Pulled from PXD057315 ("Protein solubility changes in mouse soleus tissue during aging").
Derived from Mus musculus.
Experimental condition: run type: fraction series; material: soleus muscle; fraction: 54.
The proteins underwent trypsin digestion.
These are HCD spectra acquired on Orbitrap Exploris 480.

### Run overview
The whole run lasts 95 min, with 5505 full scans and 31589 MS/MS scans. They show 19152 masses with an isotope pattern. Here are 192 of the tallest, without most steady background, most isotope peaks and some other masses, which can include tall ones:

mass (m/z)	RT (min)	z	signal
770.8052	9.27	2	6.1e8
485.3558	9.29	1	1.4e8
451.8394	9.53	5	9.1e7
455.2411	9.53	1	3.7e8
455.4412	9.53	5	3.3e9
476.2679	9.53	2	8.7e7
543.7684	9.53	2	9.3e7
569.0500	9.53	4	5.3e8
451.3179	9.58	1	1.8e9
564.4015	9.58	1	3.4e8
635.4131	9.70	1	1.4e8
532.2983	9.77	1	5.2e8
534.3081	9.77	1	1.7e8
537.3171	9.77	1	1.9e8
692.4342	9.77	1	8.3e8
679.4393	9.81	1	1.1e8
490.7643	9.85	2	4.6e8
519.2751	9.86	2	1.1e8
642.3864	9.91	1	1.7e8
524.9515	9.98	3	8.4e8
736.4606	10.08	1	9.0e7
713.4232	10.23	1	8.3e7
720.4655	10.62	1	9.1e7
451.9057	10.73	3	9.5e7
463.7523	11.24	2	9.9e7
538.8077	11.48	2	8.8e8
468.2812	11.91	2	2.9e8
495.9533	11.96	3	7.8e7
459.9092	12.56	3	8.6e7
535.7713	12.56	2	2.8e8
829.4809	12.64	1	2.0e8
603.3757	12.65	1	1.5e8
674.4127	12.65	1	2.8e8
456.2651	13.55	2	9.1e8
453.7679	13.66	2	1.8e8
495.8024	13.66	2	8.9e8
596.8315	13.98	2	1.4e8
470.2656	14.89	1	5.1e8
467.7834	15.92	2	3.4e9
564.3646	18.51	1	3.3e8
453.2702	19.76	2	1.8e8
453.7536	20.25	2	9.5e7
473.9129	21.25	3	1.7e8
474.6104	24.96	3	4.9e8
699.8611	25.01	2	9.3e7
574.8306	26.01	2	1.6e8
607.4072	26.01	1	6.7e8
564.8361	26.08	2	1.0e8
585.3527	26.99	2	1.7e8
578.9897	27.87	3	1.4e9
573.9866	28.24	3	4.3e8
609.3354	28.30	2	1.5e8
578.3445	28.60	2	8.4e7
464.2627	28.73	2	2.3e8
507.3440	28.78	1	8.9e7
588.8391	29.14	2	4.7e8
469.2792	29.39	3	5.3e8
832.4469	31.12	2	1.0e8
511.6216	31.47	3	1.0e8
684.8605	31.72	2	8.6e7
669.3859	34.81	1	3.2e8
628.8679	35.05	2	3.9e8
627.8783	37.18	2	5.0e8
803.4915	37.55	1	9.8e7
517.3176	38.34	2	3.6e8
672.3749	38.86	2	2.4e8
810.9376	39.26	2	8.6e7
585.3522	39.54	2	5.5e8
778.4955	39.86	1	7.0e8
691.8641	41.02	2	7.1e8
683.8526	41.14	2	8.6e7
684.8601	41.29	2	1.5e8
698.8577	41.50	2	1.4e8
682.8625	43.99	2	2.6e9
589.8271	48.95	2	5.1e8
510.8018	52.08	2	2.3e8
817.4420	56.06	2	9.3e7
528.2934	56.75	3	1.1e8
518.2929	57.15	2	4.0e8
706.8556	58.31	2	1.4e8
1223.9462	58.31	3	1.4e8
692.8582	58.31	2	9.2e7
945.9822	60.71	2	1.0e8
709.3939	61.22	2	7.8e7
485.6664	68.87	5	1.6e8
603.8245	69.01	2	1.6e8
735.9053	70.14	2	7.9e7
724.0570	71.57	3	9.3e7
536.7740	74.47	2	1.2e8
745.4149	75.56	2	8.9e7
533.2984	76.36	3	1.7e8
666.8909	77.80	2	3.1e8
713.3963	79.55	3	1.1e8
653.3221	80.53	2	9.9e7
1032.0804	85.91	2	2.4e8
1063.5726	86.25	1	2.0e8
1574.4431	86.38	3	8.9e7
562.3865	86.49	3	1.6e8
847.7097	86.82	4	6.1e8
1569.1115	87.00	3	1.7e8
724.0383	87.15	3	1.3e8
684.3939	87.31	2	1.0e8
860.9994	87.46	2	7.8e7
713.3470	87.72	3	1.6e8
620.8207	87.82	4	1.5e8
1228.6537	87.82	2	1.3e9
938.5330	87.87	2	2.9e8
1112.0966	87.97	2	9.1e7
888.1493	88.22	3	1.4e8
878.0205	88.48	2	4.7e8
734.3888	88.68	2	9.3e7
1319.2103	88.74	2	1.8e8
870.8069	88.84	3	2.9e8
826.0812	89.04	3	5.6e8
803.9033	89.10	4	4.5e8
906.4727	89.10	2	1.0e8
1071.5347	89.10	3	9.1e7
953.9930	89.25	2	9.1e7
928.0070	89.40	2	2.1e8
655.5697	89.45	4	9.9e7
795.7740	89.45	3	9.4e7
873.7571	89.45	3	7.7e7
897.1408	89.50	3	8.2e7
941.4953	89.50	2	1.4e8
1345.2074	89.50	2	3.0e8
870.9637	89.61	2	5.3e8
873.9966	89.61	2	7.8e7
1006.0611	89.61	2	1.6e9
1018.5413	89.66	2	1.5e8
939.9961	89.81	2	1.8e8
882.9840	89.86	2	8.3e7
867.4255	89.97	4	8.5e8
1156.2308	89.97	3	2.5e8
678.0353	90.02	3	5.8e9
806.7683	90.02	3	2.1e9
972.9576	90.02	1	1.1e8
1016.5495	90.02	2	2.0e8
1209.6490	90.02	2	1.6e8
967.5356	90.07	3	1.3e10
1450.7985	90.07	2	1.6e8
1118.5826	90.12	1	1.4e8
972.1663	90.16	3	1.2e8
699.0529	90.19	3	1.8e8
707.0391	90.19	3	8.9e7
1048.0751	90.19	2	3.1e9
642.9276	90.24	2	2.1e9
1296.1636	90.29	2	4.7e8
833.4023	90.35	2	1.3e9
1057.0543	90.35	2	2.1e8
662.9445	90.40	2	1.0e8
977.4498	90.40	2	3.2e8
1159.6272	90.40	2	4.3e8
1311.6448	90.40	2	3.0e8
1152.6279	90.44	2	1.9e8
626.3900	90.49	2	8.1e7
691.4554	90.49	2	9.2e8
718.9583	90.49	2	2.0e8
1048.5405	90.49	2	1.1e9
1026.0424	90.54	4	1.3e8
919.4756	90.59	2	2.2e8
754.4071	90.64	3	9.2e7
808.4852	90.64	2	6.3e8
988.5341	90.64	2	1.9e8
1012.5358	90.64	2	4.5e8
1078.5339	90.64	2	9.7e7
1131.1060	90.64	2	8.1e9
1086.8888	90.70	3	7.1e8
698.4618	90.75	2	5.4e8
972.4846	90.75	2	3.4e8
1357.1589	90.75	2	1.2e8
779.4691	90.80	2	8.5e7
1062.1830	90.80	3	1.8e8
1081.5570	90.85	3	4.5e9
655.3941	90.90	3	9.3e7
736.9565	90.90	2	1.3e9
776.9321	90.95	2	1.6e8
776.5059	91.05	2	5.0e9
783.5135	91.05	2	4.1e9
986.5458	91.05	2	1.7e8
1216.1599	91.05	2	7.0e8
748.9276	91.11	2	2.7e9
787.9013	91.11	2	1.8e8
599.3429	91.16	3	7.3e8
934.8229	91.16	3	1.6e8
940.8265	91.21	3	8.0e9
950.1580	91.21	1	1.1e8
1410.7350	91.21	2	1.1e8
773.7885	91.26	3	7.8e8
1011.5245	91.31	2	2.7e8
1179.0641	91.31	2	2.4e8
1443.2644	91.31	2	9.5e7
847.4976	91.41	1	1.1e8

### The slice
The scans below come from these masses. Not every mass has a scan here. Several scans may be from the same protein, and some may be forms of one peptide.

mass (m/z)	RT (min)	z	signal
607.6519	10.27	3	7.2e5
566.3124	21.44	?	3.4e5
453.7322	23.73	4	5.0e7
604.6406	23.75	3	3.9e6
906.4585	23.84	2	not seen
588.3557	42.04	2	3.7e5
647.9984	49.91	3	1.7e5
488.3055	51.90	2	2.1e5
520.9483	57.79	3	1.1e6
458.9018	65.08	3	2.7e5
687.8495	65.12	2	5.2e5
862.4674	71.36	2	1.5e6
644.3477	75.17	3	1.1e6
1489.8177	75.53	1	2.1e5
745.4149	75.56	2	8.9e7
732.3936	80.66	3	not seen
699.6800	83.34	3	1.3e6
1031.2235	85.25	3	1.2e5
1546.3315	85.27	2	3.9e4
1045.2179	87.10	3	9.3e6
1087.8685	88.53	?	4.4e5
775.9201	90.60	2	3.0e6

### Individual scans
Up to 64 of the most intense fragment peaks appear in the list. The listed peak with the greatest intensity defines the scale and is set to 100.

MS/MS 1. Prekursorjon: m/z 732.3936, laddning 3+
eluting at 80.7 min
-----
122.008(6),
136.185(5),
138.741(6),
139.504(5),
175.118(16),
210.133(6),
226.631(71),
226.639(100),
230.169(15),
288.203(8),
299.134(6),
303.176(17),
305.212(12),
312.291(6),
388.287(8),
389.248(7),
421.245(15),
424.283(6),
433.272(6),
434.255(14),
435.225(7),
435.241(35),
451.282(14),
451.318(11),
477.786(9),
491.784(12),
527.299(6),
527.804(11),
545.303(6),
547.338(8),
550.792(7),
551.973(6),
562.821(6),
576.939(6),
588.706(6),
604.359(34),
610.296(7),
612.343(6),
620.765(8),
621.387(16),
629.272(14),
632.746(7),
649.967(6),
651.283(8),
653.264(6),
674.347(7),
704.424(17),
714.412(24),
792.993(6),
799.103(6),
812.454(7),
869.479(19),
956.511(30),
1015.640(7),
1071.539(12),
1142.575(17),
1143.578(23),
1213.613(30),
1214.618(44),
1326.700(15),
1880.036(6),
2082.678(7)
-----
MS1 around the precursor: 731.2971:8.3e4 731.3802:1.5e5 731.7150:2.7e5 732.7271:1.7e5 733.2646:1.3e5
Explained peaks: 175.118 (y1 +R), 303.176 (y2 +Q), 545.303 (y4 +IE), 812.454 (y7 +PGL), 956.511 (y9 +SG), 1071.539 (y10 +D), 1142.575 (y11 +A), 1213.613 (y12 +A), 434.255 (b1 +[TMTpro]-E), 547.338 (b2 +L), 604.359 (b3 +G), 869.479 (b5 +QH), 435.241 (b5^2), 491.784 (b6^2 +L), 527.299 (b7^2 +A), 562.821 (b8^2 +A), 1326.700 (b10 +DS), 714.412 (b4-H2O), 299.134 (internal-SGPG), 305.212 (tag ion), 1143.578 (y11 isotope)
Proposed peptide: [TMTpro]-ELGQHLAADSGPGLIEQR
Assignment confidence: 99%

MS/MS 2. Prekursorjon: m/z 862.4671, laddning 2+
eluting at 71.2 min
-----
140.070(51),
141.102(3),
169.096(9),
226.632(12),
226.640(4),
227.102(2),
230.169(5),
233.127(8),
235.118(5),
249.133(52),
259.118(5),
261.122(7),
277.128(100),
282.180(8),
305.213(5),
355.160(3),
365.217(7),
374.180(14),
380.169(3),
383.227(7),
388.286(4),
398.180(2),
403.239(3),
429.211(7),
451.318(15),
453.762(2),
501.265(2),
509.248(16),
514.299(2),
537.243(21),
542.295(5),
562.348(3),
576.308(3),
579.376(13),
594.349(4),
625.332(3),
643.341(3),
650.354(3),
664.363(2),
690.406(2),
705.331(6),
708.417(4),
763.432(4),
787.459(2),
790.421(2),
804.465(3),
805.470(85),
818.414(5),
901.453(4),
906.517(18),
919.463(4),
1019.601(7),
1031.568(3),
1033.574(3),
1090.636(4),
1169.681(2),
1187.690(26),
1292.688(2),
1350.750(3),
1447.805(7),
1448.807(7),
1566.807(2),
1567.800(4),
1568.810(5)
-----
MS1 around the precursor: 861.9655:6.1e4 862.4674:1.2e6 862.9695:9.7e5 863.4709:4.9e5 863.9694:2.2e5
Explained peaks: 451.318 (y1 +K[TMTpro]), 579.376 (y2 +Q), 708.417 (y3 +E), 805.470 (y4 +P), 906.517 (y5 +T), 1019.601 (y6 +L), 1090.636 (y7 +A), 1187.690 (y8 +P), 594.349 (y8^2), 1350.750 (y9 +Y), 1447.805 (y10 +P), 140.070 (b1 +[Acetyl]-P), 277.128 (b2 +H), 374.180 (b3 +P), 537.243 (b4 +Y), 705.331 (b6 +PA), 818.414 (b7 +L), 919.463 (b8 +T), 562.348 (y2-NH3), 690.406 (y3-H2O), 787.459 (y4-H2O), 1169.681 (y8-H2O), 259.118 (b2-H2O), 901.453 (b8-H2O), 249.133 (a2), 509.248 (a4), 790.421 (a7), 141.102 (internal-PA-CO), 169.096 (internal-PA), 227.102 (internal-PE), 233.127 (internal-PY-CO), 235.118 (internal-HP), 261.122 (internal-PY), 282.180 (internal-PAL), 355.160 (internal-PEQ), 383.227 (internal-PALT), 398.180 (internal-HPY), 429.211 (internal-PYPA), 542.295 (internal-PYPAL), 643.341 (internal-PYPALT), 305.213 (tag ion), 1448.807 (y10 isotope)
Proposed peptide: [Acetyl]-PHPYPALTPEQK[TMTpro]
Assignment confidence: 99%

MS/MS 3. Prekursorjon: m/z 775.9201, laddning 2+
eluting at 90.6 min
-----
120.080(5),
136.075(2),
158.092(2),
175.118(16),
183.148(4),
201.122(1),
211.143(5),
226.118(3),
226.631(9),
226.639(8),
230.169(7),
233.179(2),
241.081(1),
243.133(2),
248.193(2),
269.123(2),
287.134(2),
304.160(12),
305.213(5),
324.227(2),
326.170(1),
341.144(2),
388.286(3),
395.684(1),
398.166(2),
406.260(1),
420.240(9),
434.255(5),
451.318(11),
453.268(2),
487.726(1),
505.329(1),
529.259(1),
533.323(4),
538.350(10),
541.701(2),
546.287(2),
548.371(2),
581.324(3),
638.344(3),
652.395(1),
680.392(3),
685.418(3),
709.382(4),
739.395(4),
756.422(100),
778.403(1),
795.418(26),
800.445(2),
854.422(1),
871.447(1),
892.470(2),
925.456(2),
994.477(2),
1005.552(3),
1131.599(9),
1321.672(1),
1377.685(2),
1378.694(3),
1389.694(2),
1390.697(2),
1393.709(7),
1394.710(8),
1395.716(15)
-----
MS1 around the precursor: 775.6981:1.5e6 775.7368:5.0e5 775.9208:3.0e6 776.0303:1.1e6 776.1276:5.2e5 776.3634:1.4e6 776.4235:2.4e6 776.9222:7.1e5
Explained peaks: 175.118 (y1 +R), 304.160 (y2 +E), 546.287 (y4 +IE), 756.422 (y6 +PI), 871.447 (y7 +D), 1131.599 (y9 +LF), 420.240 (b1 +[TMTpro]-D), 533.323 (b2 +L), 680.392 (b3 +F), 795.418 (b4 +D), 892.470 (b5 +P), 1005.552 (b6 +I), 158.092 (y1-NH3), 287.134 (y2-NH3), 529.259 (y4-NH3), 739.395 (y6-NH3), 854.422 (y7-NH3), 505.329 (a2), 652.395 (a3), 183.148 (internal-PI-CO), 211.143 (internal-PI), 243.133 (internal-IE), 324.227 (internal-PII), 326.170 (internal-DPI), 453.268 (internal-PIIE), 120.080 (immonium F), 305.213 (tag ion)
Proposed peptide: [TMTpro]-DLFDPIIEER
Assignment confidence: 99%

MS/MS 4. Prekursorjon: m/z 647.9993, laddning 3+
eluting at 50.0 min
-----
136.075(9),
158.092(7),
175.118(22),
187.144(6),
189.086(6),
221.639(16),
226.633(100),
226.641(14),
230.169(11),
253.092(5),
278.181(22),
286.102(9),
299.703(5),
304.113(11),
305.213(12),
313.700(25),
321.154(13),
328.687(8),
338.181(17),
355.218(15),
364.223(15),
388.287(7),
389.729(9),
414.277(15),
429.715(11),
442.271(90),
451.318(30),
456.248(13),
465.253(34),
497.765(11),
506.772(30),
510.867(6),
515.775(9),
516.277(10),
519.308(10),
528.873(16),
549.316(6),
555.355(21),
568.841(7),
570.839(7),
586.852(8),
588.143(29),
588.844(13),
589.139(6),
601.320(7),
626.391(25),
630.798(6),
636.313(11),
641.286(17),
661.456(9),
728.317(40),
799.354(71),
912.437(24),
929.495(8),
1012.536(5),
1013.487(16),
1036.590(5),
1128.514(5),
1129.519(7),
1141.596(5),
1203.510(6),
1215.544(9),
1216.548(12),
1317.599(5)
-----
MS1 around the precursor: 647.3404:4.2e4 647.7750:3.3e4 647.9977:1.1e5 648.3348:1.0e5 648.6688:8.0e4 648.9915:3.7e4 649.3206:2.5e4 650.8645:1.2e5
Explained peaks: 175.118 (y1 +R), 338.181 (y2 +Y), 641.286 (y5 +SSE), 728.317 (y6 +S), 799.354 (y7 +A), 912.437 (y8 +L), 1013.487 (y9 +T), 1128.514 (y10 +D), 1215.544 (y11 +S), 442.271 (b1 +[TMTpro]-H), 221.639 (b1^2), 555.355 (b2 +L), 278.181 (b2^2), 626.391 (b3 +A), 313.700 (b3^2), 364.223 (b4^2 +T), 929.495 (b6 +SD), 465.253 (b6^2), 515.775 (b7^2 +T), 158.092 (y1-NH3), 355.218 (b4-H2O^2), 456.248 (b6-H2O^2), 1012.536 (b7-H2O), 506.772 (b7-H2O^2), 414.277 (a1), 189.086 (internal-TS), 286.102 (internal-TSD-H2O), 304.113 (internal-TSD), 136.075 (immonium Y), 305.213 (tag ion), 516.277 (b7^2 isotope), 1129.519 (y10 isotope), 1216.548 (y11 isotope)
Proposed peptide: [TMTpro]-HLATSDTLASSSEYR
Assignment confidence: 99%

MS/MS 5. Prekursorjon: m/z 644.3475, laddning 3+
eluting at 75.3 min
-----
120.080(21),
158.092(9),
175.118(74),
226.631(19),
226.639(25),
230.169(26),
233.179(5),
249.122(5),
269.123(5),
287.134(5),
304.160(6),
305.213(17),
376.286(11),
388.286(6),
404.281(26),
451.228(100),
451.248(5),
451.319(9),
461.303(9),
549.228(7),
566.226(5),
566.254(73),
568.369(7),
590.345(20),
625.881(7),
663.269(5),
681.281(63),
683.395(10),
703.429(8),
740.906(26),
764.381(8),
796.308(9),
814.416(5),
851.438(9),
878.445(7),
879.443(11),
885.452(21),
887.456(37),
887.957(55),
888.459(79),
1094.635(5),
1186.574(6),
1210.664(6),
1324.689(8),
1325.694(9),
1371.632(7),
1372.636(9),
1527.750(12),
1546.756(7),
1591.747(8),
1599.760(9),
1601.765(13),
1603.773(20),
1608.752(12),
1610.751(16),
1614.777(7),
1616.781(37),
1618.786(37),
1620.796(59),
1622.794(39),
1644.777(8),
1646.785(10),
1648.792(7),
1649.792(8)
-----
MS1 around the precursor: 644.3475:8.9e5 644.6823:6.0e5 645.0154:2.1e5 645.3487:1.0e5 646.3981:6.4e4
Explained peaks: 175.118 (y1 +R), 304.160 (y2 +E), 451.228 (y3 +F), 566.254 (y4 +D), 681.281 (y5 +D), 796.308 (y6 +D), 1527.750 (y10), 764.381 (y10^2), 404.281 (b1 +[TMTpro]-V), 461.303 (b2 +G), 590.345 (b3 +E), 703.429 (b4 +L), 568.369 (b5^2 +K[TMTpro]), 625.881 (b6^2 +D), 683.395 (b7^2 +D), 740.906 (b8^2 +D), 158.092 (y1-NH3), 287.134 (y2-NH3), 549.228 (y4-NH3), 663.269 (y5-H2O), 376.286 (a1), 120.080 (immonium F), 305.213 (tag ion)
Proposed peptide: [TMTpro]-VGELK[TMTpro]DDDFER
Assignment confidence: 99%

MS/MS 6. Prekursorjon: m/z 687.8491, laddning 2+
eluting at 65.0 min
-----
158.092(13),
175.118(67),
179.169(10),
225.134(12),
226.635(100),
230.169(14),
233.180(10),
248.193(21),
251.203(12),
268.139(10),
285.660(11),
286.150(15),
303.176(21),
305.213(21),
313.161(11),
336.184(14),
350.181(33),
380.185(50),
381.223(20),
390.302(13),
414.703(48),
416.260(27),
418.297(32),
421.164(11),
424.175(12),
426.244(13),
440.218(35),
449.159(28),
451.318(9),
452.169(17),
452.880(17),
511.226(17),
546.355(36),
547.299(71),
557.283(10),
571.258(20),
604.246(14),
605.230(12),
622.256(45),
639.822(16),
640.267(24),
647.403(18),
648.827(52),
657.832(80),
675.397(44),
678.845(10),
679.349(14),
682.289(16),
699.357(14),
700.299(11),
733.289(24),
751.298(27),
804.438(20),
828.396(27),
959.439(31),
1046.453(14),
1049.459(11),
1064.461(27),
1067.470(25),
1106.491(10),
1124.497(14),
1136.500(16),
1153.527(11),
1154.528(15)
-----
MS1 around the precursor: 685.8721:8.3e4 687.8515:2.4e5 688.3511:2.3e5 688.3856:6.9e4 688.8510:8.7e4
Explained peaks: 175.118 (y1 +R), 571.258 (y5), 700.299 (y6 +E), 418.297 (b1 +[TMTpro]-L), 546.355 (b2 +Q), 675.397 (b3 +E), 804.438 (b4 +E), 158.092 (y1-NH3), 682.289 (y6-H2O), 390.302 (a1), 647.403 (a3), 678.845 (prec-H2O^2), 305.213 (tag ion), 679.349 (prec-H2O^2 isotope)
Proposed peptide: [TMTpro]-LQEEGHSDR
Assignment confidence: 98%

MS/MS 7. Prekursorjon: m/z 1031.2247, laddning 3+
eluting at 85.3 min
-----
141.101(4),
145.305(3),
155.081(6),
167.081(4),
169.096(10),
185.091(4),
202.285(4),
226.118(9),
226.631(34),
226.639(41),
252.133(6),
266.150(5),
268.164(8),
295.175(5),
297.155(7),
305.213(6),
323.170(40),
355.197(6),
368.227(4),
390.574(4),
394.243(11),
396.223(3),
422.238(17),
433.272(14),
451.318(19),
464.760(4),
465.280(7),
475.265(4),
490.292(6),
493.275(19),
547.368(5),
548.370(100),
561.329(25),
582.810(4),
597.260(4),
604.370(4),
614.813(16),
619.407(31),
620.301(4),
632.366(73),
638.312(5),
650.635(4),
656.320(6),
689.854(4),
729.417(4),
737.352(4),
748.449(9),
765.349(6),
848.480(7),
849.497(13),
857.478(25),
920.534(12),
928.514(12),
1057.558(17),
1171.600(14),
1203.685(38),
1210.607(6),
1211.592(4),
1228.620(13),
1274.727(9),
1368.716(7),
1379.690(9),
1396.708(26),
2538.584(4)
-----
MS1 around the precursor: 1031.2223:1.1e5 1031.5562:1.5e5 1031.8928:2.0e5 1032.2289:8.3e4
Explained peaks: 451.318 (y1 +K[TMTpro]), 548.370 (y2 +P), 619.407 (y3 +A), 748.449 (y4 +E), 849.497 (y5 +T), 920.534 (y6 +A), 1203.685 (y9 +PSV), 1274.727 (y10 +A), 848.480 (y15^2), 433.272 (b1 +[TMTpro]-Q), 490.292 (b2 +G), 561.329 (b3 +A), 632.366 (b4 +A), 729.417 (b5 +P), 857.478 (b6 +Q), 928.514 (b7 +A), 1057.558 (b8 +E), 1171.600 (b9 +N), 1228.620 (b10 +G), 1396.708 (b12 +PA), 1210.607 (b10-H2O), 1211.592 (b10-NH3), 1379.690 (b12-NH3), 604.370 (a4), 1368.716 (a12), 141.101 (internal-AP-CO), 155.081 (internal-GP), 167.081 (internal-PS-H2O), 169.096 (internal-AP), 185.091 (internal-PS), 226.118 (internal-PQ), 252.133 (internal-PGP), 266.150 (internal-PAP), 268.164 (internal-PAV), 297.155 (internal-APQ), 323.170 (internal-GPAP), 355.197 (internal-VAPS), 422.238 (internal-PGPAV), 493.275 (internal-PGPAVA), 597.260 (internal-PQAENG), 305.213 (tag ion)
Proposed peptide: [TMTpro]-QGAAPQAENGPAPGPAVAPSVATEAPK[TMTpro]
Assignment confidence: 99%

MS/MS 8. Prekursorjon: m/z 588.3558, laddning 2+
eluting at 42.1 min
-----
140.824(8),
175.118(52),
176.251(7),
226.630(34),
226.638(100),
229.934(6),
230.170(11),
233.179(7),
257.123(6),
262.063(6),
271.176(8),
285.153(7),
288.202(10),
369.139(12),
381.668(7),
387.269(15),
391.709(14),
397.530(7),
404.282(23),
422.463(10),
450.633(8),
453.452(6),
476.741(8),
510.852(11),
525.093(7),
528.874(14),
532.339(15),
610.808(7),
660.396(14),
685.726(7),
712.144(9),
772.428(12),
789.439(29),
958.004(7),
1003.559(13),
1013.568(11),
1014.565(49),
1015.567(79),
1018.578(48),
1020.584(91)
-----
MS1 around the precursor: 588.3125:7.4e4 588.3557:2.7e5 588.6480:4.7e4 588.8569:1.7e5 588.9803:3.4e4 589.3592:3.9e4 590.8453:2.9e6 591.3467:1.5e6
Explained peaks: 175.118 (y1 +R), 288.202 (y2 +L), 387.269 (y3 +V), 772.428 (y6 +QQE), 404.282 (b1 +[TMTpro]-V), 532.339 (b2 +Q), 660.396 (b3 +Q), 789.439 (b4 +E), 271.176 (y2-NH3)
Proposed peptide: [TMTpro]-VQQEVLR
Assignment confidence: 99%

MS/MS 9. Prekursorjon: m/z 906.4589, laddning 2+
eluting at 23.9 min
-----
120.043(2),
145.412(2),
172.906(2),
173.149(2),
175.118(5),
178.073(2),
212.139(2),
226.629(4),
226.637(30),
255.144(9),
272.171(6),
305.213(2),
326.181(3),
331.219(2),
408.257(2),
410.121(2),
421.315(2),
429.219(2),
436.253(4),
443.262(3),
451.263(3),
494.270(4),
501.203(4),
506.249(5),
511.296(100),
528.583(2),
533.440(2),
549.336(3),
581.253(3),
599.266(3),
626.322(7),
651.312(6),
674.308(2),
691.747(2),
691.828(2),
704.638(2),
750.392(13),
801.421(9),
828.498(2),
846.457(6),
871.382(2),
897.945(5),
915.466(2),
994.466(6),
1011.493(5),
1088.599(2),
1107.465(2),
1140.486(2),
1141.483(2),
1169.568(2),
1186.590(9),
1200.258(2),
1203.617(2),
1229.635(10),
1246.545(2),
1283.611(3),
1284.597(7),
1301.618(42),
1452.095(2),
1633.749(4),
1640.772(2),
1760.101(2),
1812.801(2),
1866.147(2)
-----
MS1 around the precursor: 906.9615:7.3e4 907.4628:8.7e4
Explained peaks: 175.118 (y1 +R), 272.171 (y2 +P), 511.296 (y5 +PAA), 626.322 (y6 +D), 1011.493 (y9 +NRD), 506.249 (y9^2), 436.253 (b1 +[TMTpro]-M), 549.336 (b2 +L), 801.421 (b4 +HD), 915.466 (b5 +N), 1186.590 (b7 +RD), 1301.618 (b8 +D), 651.312 (b8^2), 255.144 (y2-NH3), 326.181 (y3-NH3), 494.270 (y5-NH3), 994.466 (y9-NH3), 1246.545 (y11-NH3), 1169.568 (b7-NH3), 1283.611 (b8-H2O), 1284.597 (b8-NH3), 408.257 (a1), 897.945 (prec-NH3^2), 501.203 (internal-DNRD), 305.213 (tag ion)
Proposed peptide: [TMTpro]-MLHDNRDDPAAPR
Assignment confidence: 99%

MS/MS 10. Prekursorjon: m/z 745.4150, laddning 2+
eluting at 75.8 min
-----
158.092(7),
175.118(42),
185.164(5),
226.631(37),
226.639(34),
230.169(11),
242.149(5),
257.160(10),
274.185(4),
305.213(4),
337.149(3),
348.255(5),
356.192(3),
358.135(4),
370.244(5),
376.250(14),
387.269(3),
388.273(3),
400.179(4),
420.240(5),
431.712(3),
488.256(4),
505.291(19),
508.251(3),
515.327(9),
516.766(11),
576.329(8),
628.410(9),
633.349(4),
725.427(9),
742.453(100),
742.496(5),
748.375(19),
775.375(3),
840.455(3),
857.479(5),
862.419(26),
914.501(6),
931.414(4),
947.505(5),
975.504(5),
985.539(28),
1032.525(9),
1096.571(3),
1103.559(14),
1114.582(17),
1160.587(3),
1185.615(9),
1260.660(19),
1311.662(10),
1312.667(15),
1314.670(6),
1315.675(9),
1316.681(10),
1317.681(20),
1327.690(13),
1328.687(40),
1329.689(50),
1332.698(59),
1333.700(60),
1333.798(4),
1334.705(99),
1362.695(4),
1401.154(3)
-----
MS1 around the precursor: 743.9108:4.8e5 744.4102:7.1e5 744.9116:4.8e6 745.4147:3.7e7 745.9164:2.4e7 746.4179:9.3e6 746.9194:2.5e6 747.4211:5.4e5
Explained peaks: 175.118 (y1 +R), 274.185 (y2 +V), 387.269 (y3 +L), 515.327 (y5 +GA), 628.410 (y6 +L), 742.453 (y7 +N), 857.479 (y8 +D), 914.501 (y9 +G), 985.539 (y10 +A), 1114.582 (y11 +E), 376.250 (b1 +[TMTpro]-A), 505.291 (b2 +E), 576.329 (b3 +A), 633.349 (b4 +G), 748.375 (b5 +D), 862.419 (b6 +N), 975.504 (b7 +L), 1032.525 (b8 +G), 1103.559 (b9 +A), 158.092 (y1-NH3), 257.160 (y2-NH3), 370.244 (y3-NH3), 725.427 (y7-NH3), 840.455 (y8-NH3), 420.240 (y8-H2O^2), 1096.571 (y11-H2O), 348.255 (a1), 947.505 (a7), 242.149 (internal-LGA), 356.192 (internal-NLGA), 358.135 (internal-AGDN), 400.179 (internal-GDNL), 305.213 (tag ion)
Proposed peptide: [TMTpro]-AEAGDNLGALVR
Assignment confidence: 99%

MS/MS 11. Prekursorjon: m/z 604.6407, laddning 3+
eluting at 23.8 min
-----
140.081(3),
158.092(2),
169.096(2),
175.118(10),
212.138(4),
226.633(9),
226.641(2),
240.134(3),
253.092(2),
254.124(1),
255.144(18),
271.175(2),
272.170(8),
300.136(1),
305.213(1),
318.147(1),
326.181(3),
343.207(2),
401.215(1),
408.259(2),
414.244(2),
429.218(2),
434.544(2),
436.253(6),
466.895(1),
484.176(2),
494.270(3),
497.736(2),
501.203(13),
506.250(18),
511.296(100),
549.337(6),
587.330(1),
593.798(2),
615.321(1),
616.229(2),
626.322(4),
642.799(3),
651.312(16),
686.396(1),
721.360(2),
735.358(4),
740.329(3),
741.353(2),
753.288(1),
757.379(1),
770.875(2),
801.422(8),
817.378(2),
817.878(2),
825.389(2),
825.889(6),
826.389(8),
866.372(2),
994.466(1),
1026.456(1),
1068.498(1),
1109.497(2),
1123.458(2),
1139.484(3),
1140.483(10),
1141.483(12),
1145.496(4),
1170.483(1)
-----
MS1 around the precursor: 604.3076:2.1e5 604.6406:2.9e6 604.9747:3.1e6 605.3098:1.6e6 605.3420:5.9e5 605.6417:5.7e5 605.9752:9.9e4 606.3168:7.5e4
The same neutral mass as scan 9, at another charge and at about the same time. The peaks in common include that scan's b2, b4, b8^2, y1, y2, y5, y6 and y9^2.
Explained peaks: 175.118 (y1 +R), 272.170 (y2 +P), 343.207 (y3 +A), 414.244 (y4 +A), 511.296 (y5 +P), 626.322 (y6 +D), 741.353 (y7 +D), 506.250 (y9^2 +NR), 436.253 (b1 +[TMTpro]-M), 549.337 (b2 +L), 686.396 (b3 +H), 801.422 (b4 +D), 401.215 (b4^2), 593.798 (b7^2 +NRD), 651.312 (b8^2 +D), 735.358 (b10^2 +PA), 770.875 (b11^2 +A), 158.092 (y1-NH3), 255.144 (y2-NH3), 326.181 (y3-NH3), 494.270 (y5-NH3), 994.466 (y9-NH3), 497.736 (y9-NH3^2), 1109.497 (y10-NH3), 642.799 (b8-NH3^2), 408.259 (a1), 169.096 (internal-PA), 240.134 (internal-PAA), 253.092 (internal-HD), 501.203 (internal-DNRD), 305.213 (tag ion)
Proposed peptide: [TMTpro]-MLHDNRDDPAAPR
Assignment confidence: 99%

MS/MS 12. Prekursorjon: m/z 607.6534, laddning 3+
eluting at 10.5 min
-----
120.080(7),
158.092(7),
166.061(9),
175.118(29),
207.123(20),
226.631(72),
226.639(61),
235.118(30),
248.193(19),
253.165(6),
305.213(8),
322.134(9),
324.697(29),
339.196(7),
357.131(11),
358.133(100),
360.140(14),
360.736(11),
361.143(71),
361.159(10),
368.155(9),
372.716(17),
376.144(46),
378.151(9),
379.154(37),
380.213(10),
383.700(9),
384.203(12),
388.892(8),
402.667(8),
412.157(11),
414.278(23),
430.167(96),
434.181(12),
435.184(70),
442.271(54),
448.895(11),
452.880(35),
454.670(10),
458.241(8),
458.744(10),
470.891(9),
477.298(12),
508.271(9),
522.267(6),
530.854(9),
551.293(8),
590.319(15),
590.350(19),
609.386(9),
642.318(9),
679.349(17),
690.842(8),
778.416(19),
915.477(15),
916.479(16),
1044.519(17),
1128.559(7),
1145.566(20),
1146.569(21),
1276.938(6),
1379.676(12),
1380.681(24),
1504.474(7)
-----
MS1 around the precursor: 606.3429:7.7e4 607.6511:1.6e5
Explained peaks: 175.118 (y1 +R), 551.293 (y4 +QTF), 679.349 (y5 +Q), 778.416 (y6 +V), 915.477 (y7 +H), 458.241 (y7^2), 1044.519 (y8 +E), 1145.566 (y9 +T), 1379.676 (y11 +PH), 442.271 (b1 +[TMTpro]-H), 522.267 (b6^2), 158.092 (y1-NH3), 380.213 (b4-H2O^2), 414.278 (a1), 120.080 (immonium F), 305.213 (tag ion), 916.479 (y7 isotope), 1146.569 (y9 isotope)
Proposed peptide: [TMTpro]-HPHTEHVQQTFR
Assignment confidence: 99%

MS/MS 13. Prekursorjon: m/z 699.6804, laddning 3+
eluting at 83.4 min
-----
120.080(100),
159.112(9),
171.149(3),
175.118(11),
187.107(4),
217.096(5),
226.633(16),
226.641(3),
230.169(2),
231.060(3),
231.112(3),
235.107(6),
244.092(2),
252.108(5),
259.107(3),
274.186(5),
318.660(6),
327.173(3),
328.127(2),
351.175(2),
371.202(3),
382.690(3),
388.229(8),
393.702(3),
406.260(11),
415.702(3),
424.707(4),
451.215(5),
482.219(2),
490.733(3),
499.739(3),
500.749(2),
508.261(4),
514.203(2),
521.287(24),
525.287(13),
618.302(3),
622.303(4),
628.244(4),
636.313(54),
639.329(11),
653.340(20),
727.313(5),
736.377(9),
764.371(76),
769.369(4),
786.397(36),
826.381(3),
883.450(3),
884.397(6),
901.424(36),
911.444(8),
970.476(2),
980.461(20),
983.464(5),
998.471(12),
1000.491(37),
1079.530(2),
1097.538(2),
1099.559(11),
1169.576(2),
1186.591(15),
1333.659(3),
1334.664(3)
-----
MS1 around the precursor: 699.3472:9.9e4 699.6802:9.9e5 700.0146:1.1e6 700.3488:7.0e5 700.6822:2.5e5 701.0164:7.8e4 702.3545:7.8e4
Explained peaks: 175.118 (y1 +R), 274.186 (y2 +V), 388.229 (y3 +N), 525.287 (y4 +H), 639.329 (y5 +N), 786.397 (y6 +F), 393.702 (y6^2), 901.424 (y7 +D), 451.215 (y7^2), 1000.491 (y8 +V), 500.749 (y8^2), 1099.559 (y9 +V), 1186.591 (y10 +S), 1333.659 (y11 +F), 406.260 (b1 +[TMTpro]-T), 521.287 (b2 +D), 636.313 (b3 +D), 764.371 (b4 +Q), 911.444 (b5 +F), 998.471 (b6 +S), 1097.538 (b7 +V), 371.202 (y3-NH3), 508.261 (y4-NH3), 622.303 (y5-NH3), 769.369 (y6-NH3), 884.397 (y7-NH3), 983.464 (y8-NH3), 618.302 (b3-H2O), 980.461 (b6-H2O), 1079.530 (b7-H2O), 736.377 (a4), 883.450 (a5), 970.476 (a6), 159.112 (internal-SV-CO), 187.107 (internal-SV), 217.096 (internal-FS-H2O), 231.060 (internal-DD), 235.107 (internal-FS), 244.092 (internal-DQ), 252.108 (internal-NH), 351.175 (internal-HNV), 514.203 (internal-DFNH), 120.080 (immonium F), 1334.664 (y11 isotope)
Proposed peptide: [TMTpro]-TDDQFSVVDFNHNVR
Assignment confidence: 99%

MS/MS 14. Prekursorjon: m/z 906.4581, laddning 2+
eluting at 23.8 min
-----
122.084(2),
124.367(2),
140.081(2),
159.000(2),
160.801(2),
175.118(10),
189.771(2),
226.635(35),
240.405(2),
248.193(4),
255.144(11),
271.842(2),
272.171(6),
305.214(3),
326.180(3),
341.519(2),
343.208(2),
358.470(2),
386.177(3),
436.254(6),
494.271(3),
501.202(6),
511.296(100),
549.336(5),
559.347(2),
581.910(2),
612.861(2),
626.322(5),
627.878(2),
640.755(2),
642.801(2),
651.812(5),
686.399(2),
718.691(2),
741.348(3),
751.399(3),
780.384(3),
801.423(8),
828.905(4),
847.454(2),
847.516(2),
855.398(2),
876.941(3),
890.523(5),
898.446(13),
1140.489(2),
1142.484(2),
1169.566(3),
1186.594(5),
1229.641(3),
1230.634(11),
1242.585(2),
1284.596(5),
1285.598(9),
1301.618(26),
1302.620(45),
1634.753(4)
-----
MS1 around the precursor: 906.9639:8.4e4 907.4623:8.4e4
The same neutral mass as scan 11, at another charge and at about the same time. The peaks in common include that scan's b3, b4, y1, y2, y3, y5, y6 and y7.
Explained peaks: 175.118 (y1 +R), 272.171 (y2 +P), 343.208 (y3 +A), 511.296 (y5 +PA), 626.322 (y6 +D), 741.348 (y7 +D), 436.254 (b1 +[TMTpro]-M), 549.336 (b2 +L), 686.399 (b3 +H), 801.423 (b4 +D), 1186.594 (b7 +NRD), 1301.618 (b8 +D), 255.144 (y2-NH3), 326.180 (y3-NH3), 494.271 (y5-NH3), 898.446 (b5-NH3), 1169.566 (b7-NH3), 1284.596 (b8-NH3), 642.801 (b8-NH3^2), 386.177 (internal-DNR), 501.202 (internal-DNRD), 305.214 (tag ion)
Proposed peptide: [TMTpro]-MLHDNRDDPAAPR
Assignment confidence: 99%

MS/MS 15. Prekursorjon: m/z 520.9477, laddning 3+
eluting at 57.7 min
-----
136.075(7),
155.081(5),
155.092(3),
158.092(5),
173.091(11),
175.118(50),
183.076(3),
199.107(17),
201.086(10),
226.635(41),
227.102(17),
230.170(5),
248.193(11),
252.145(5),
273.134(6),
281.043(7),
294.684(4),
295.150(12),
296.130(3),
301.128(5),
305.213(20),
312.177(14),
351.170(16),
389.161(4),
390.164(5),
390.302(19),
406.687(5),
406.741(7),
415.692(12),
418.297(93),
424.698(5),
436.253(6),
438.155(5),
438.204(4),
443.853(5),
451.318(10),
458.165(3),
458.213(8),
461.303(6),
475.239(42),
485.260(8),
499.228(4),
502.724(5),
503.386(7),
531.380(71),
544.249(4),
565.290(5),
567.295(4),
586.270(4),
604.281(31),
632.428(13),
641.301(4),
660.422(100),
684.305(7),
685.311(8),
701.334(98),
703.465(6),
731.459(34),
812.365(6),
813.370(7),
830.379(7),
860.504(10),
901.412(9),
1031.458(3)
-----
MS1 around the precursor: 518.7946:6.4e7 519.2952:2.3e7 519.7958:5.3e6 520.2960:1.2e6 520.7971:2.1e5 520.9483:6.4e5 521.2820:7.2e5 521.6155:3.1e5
Explained peaks: 175.118 (y1 +R), 312.177 (y2 +H), 475.239 (y3 +Y), 604.281 (y4 +E), 701.334 (y5 +P), 351.170 (y5^2), 830.379 (y6 +E), 415.692 (y6^2), 901.412 (y7 +A), 418.297 (b1 +[TMTpro]-L), 531.380 (b2 +L), 660.422 (b3 +E), 731.459 (b4 +A), 860.504 (b5 +E), 158.092 (y1-NH3), 295.150 (y2-NH3), 458.213 (y3-NH3), 586.270 (y4-H2O), 684.305 (y5-NH3), 812.365 (y6-H2O), 406.687 (y6-H2O^2), 390.302 (a1), 503.386 (a2), 632.428 (a3), 703.465 (a4), 173.091 (internal-EA-CO), 183.076 (internal-EA-H2O), 199.107 (internal-EP-CO), 201.086 (internal-EA), 227.102 (internal-EP), 273.134 (internal-YH-CO), 301.128 (internal-YH), 390.164 (internal-PEY), 136.075 (immonium Y), 305.213 (tag ion)
Proposed peptide: [TMTpro]-LLEAEPEYHR
Assignment confidence: 99%

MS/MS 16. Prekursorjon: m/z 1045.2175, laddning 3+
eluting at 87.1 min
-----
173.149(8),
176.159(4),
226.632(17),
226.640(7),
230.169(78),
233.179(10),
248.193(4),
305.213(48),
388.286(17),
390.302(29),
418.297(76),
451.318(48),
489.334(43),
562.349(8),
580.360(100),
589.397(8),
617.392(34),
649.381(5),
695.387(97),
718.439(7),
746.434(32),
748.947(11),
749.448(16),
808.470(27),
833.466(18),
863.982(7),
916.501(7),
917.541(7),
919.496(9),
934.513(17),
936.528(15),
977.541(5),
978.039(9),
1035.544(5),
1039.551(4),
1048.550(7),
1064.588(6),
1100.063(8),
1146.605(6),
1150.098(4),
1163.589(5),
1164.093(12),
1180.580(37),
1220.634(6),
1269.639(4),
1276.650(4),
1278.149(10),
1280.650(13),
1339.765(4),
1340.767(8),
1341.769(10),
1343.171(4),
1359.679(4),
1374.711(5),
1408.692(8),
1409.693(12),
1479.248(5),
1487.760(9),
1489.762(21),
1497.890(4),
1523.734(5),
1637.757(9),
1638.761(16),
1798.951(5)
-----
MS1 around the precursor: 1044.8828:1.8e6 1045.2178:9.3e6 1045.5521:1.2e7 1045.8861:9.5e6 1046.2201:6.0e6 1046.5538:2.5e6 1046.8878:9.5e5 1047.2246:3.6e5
Explained peaks: 451.318 (y1 +K[TMTpro]), 580.360 (y2 +E), 695.387 (y3 +D), 808.470 (y4 +L), 936.528 (y5 +Q), 1064.588 (y6 +Q), 748.947 (y7^2 +K[TMTpro]), 977.541 (y11^2), 418.297 (b1 +[TMTpro]-L), 489.334 (b2 +A), 617.392 (b3 +Q), 746.434 (b4 +E), 833.466 (b5 +S), 934.513 (b6 +T), 1180.580 (b8 +MD), 1408.692 (b10 +VE), 1637.757 (b12 +ND), 1163.589 (b15^2 +K[TMTpro]QQ), 562.349 (y2-H2O), 919.496 (y5-NH3), 916.501 (b6-H2O), 390.302 (a1), 589.397 (a3), 718.439 (a4), 1039.551 (prec-NH3^3), 305.213 (tag ion), 749.448 (y7^2 isotope), 978.039 (y11^2 isotope), 1164.093 (b15^2 isotope), 1409.693 (b10 isotope), 1638.761 (b12 isotope)
Proposed peptide: [TMTpro]-LAQESTMDVENDK[TMTpro]QQLDEK[TMTpro]
Assignment confidence: 99%

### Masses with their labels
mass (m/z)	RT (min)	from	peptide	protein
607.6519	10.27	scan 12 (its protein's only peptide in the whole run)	[TMTpro]-HPHTEHVQQTFR	Hspb7 (rests on one peptide)
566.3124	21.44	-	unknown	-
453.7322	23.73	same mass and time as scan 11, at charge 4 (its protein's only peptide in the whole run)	[TMTpro]-MLHDNRDDPAAPR	Pdlim3 (rests on one peptide)
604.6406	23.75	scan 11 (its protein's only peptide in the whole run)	[TMTpro]-MLHDNRDDPAAPR	Pdlim3 (rests on one peptide)
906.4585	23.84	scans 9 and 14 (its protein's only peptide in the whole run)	[TMTpro]-MLHDNRDDPAAPR	Pdlim3 (rests on one peptide)
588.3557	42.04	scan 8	[TMTpro]-VQQEVLR	Pcnt
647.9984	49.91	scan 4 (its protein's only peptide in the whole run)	[TMTpro]-HLATSDTLASSSEYR	Ermp1 (rests on one peptide)
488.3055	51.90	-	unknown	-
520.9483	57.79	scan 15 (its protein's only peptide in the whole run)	[TMTpro]-LLEAEPEYHR	Itfg2 (rests on one peptide)
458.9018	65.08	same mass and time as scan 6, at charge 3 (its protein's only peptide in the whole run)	[TMTpro]-LQEEGHSDR	Zbtb34 (rests on one peptide)
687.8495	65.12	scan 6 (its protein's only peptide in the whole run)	[TMTpro]-LQEEGHSDR	Zbtb34 (rests on one peptide)
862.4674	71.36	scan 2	[Acetyl]-PHPYPALTPEQK[TMTpro]	Aldoa
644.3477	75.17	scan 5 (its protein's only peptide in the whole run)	[TMTpro]-VGELK[TMTpro]DDDFER	Map2k2 (rests on one peptide)
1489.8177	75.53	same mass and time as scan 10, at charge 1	[TMTpro]-AEAGDNLGALVR	Tufm
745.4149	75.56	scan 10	[TMTpro]-AEAGDNLGALVR	Tufm
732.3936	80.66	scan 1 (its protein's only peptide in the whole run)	[TMTpro]-ELGQHLAADSGPGLIEQR	Gtpbp8 (rests on one peptide)
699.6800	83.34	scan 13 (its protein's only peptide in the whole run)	[TMTpro]-TDDQFSVVDFNHNVR	Itih2 (rests on one peptide)
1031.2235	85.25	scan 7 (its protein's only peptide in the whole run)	[TMTpro]-QGAAPQAENGPAPGPAVAPSVATEAPK[TMTpro]	Sart3 (rests on one peptide)
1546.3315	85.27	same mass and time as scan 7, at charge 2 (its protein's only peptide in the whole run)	[TMTpro]-QGAAPQAENGPAPGPAVAPSVATEAPK[TMTpro]	Sart3 (rests on one peptide)
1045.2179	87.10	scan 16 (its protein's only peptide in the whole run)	[TMTpro]-LAQESTMDVENDK[TMTpro]QQLDEK[TMTpro]	Myh1 (rests on one peptide)
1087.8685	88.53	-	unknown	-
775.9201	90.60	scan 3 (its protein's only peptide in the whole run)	[TMTpro]-DLFDPIIEER	Ckb (rests on one peptide)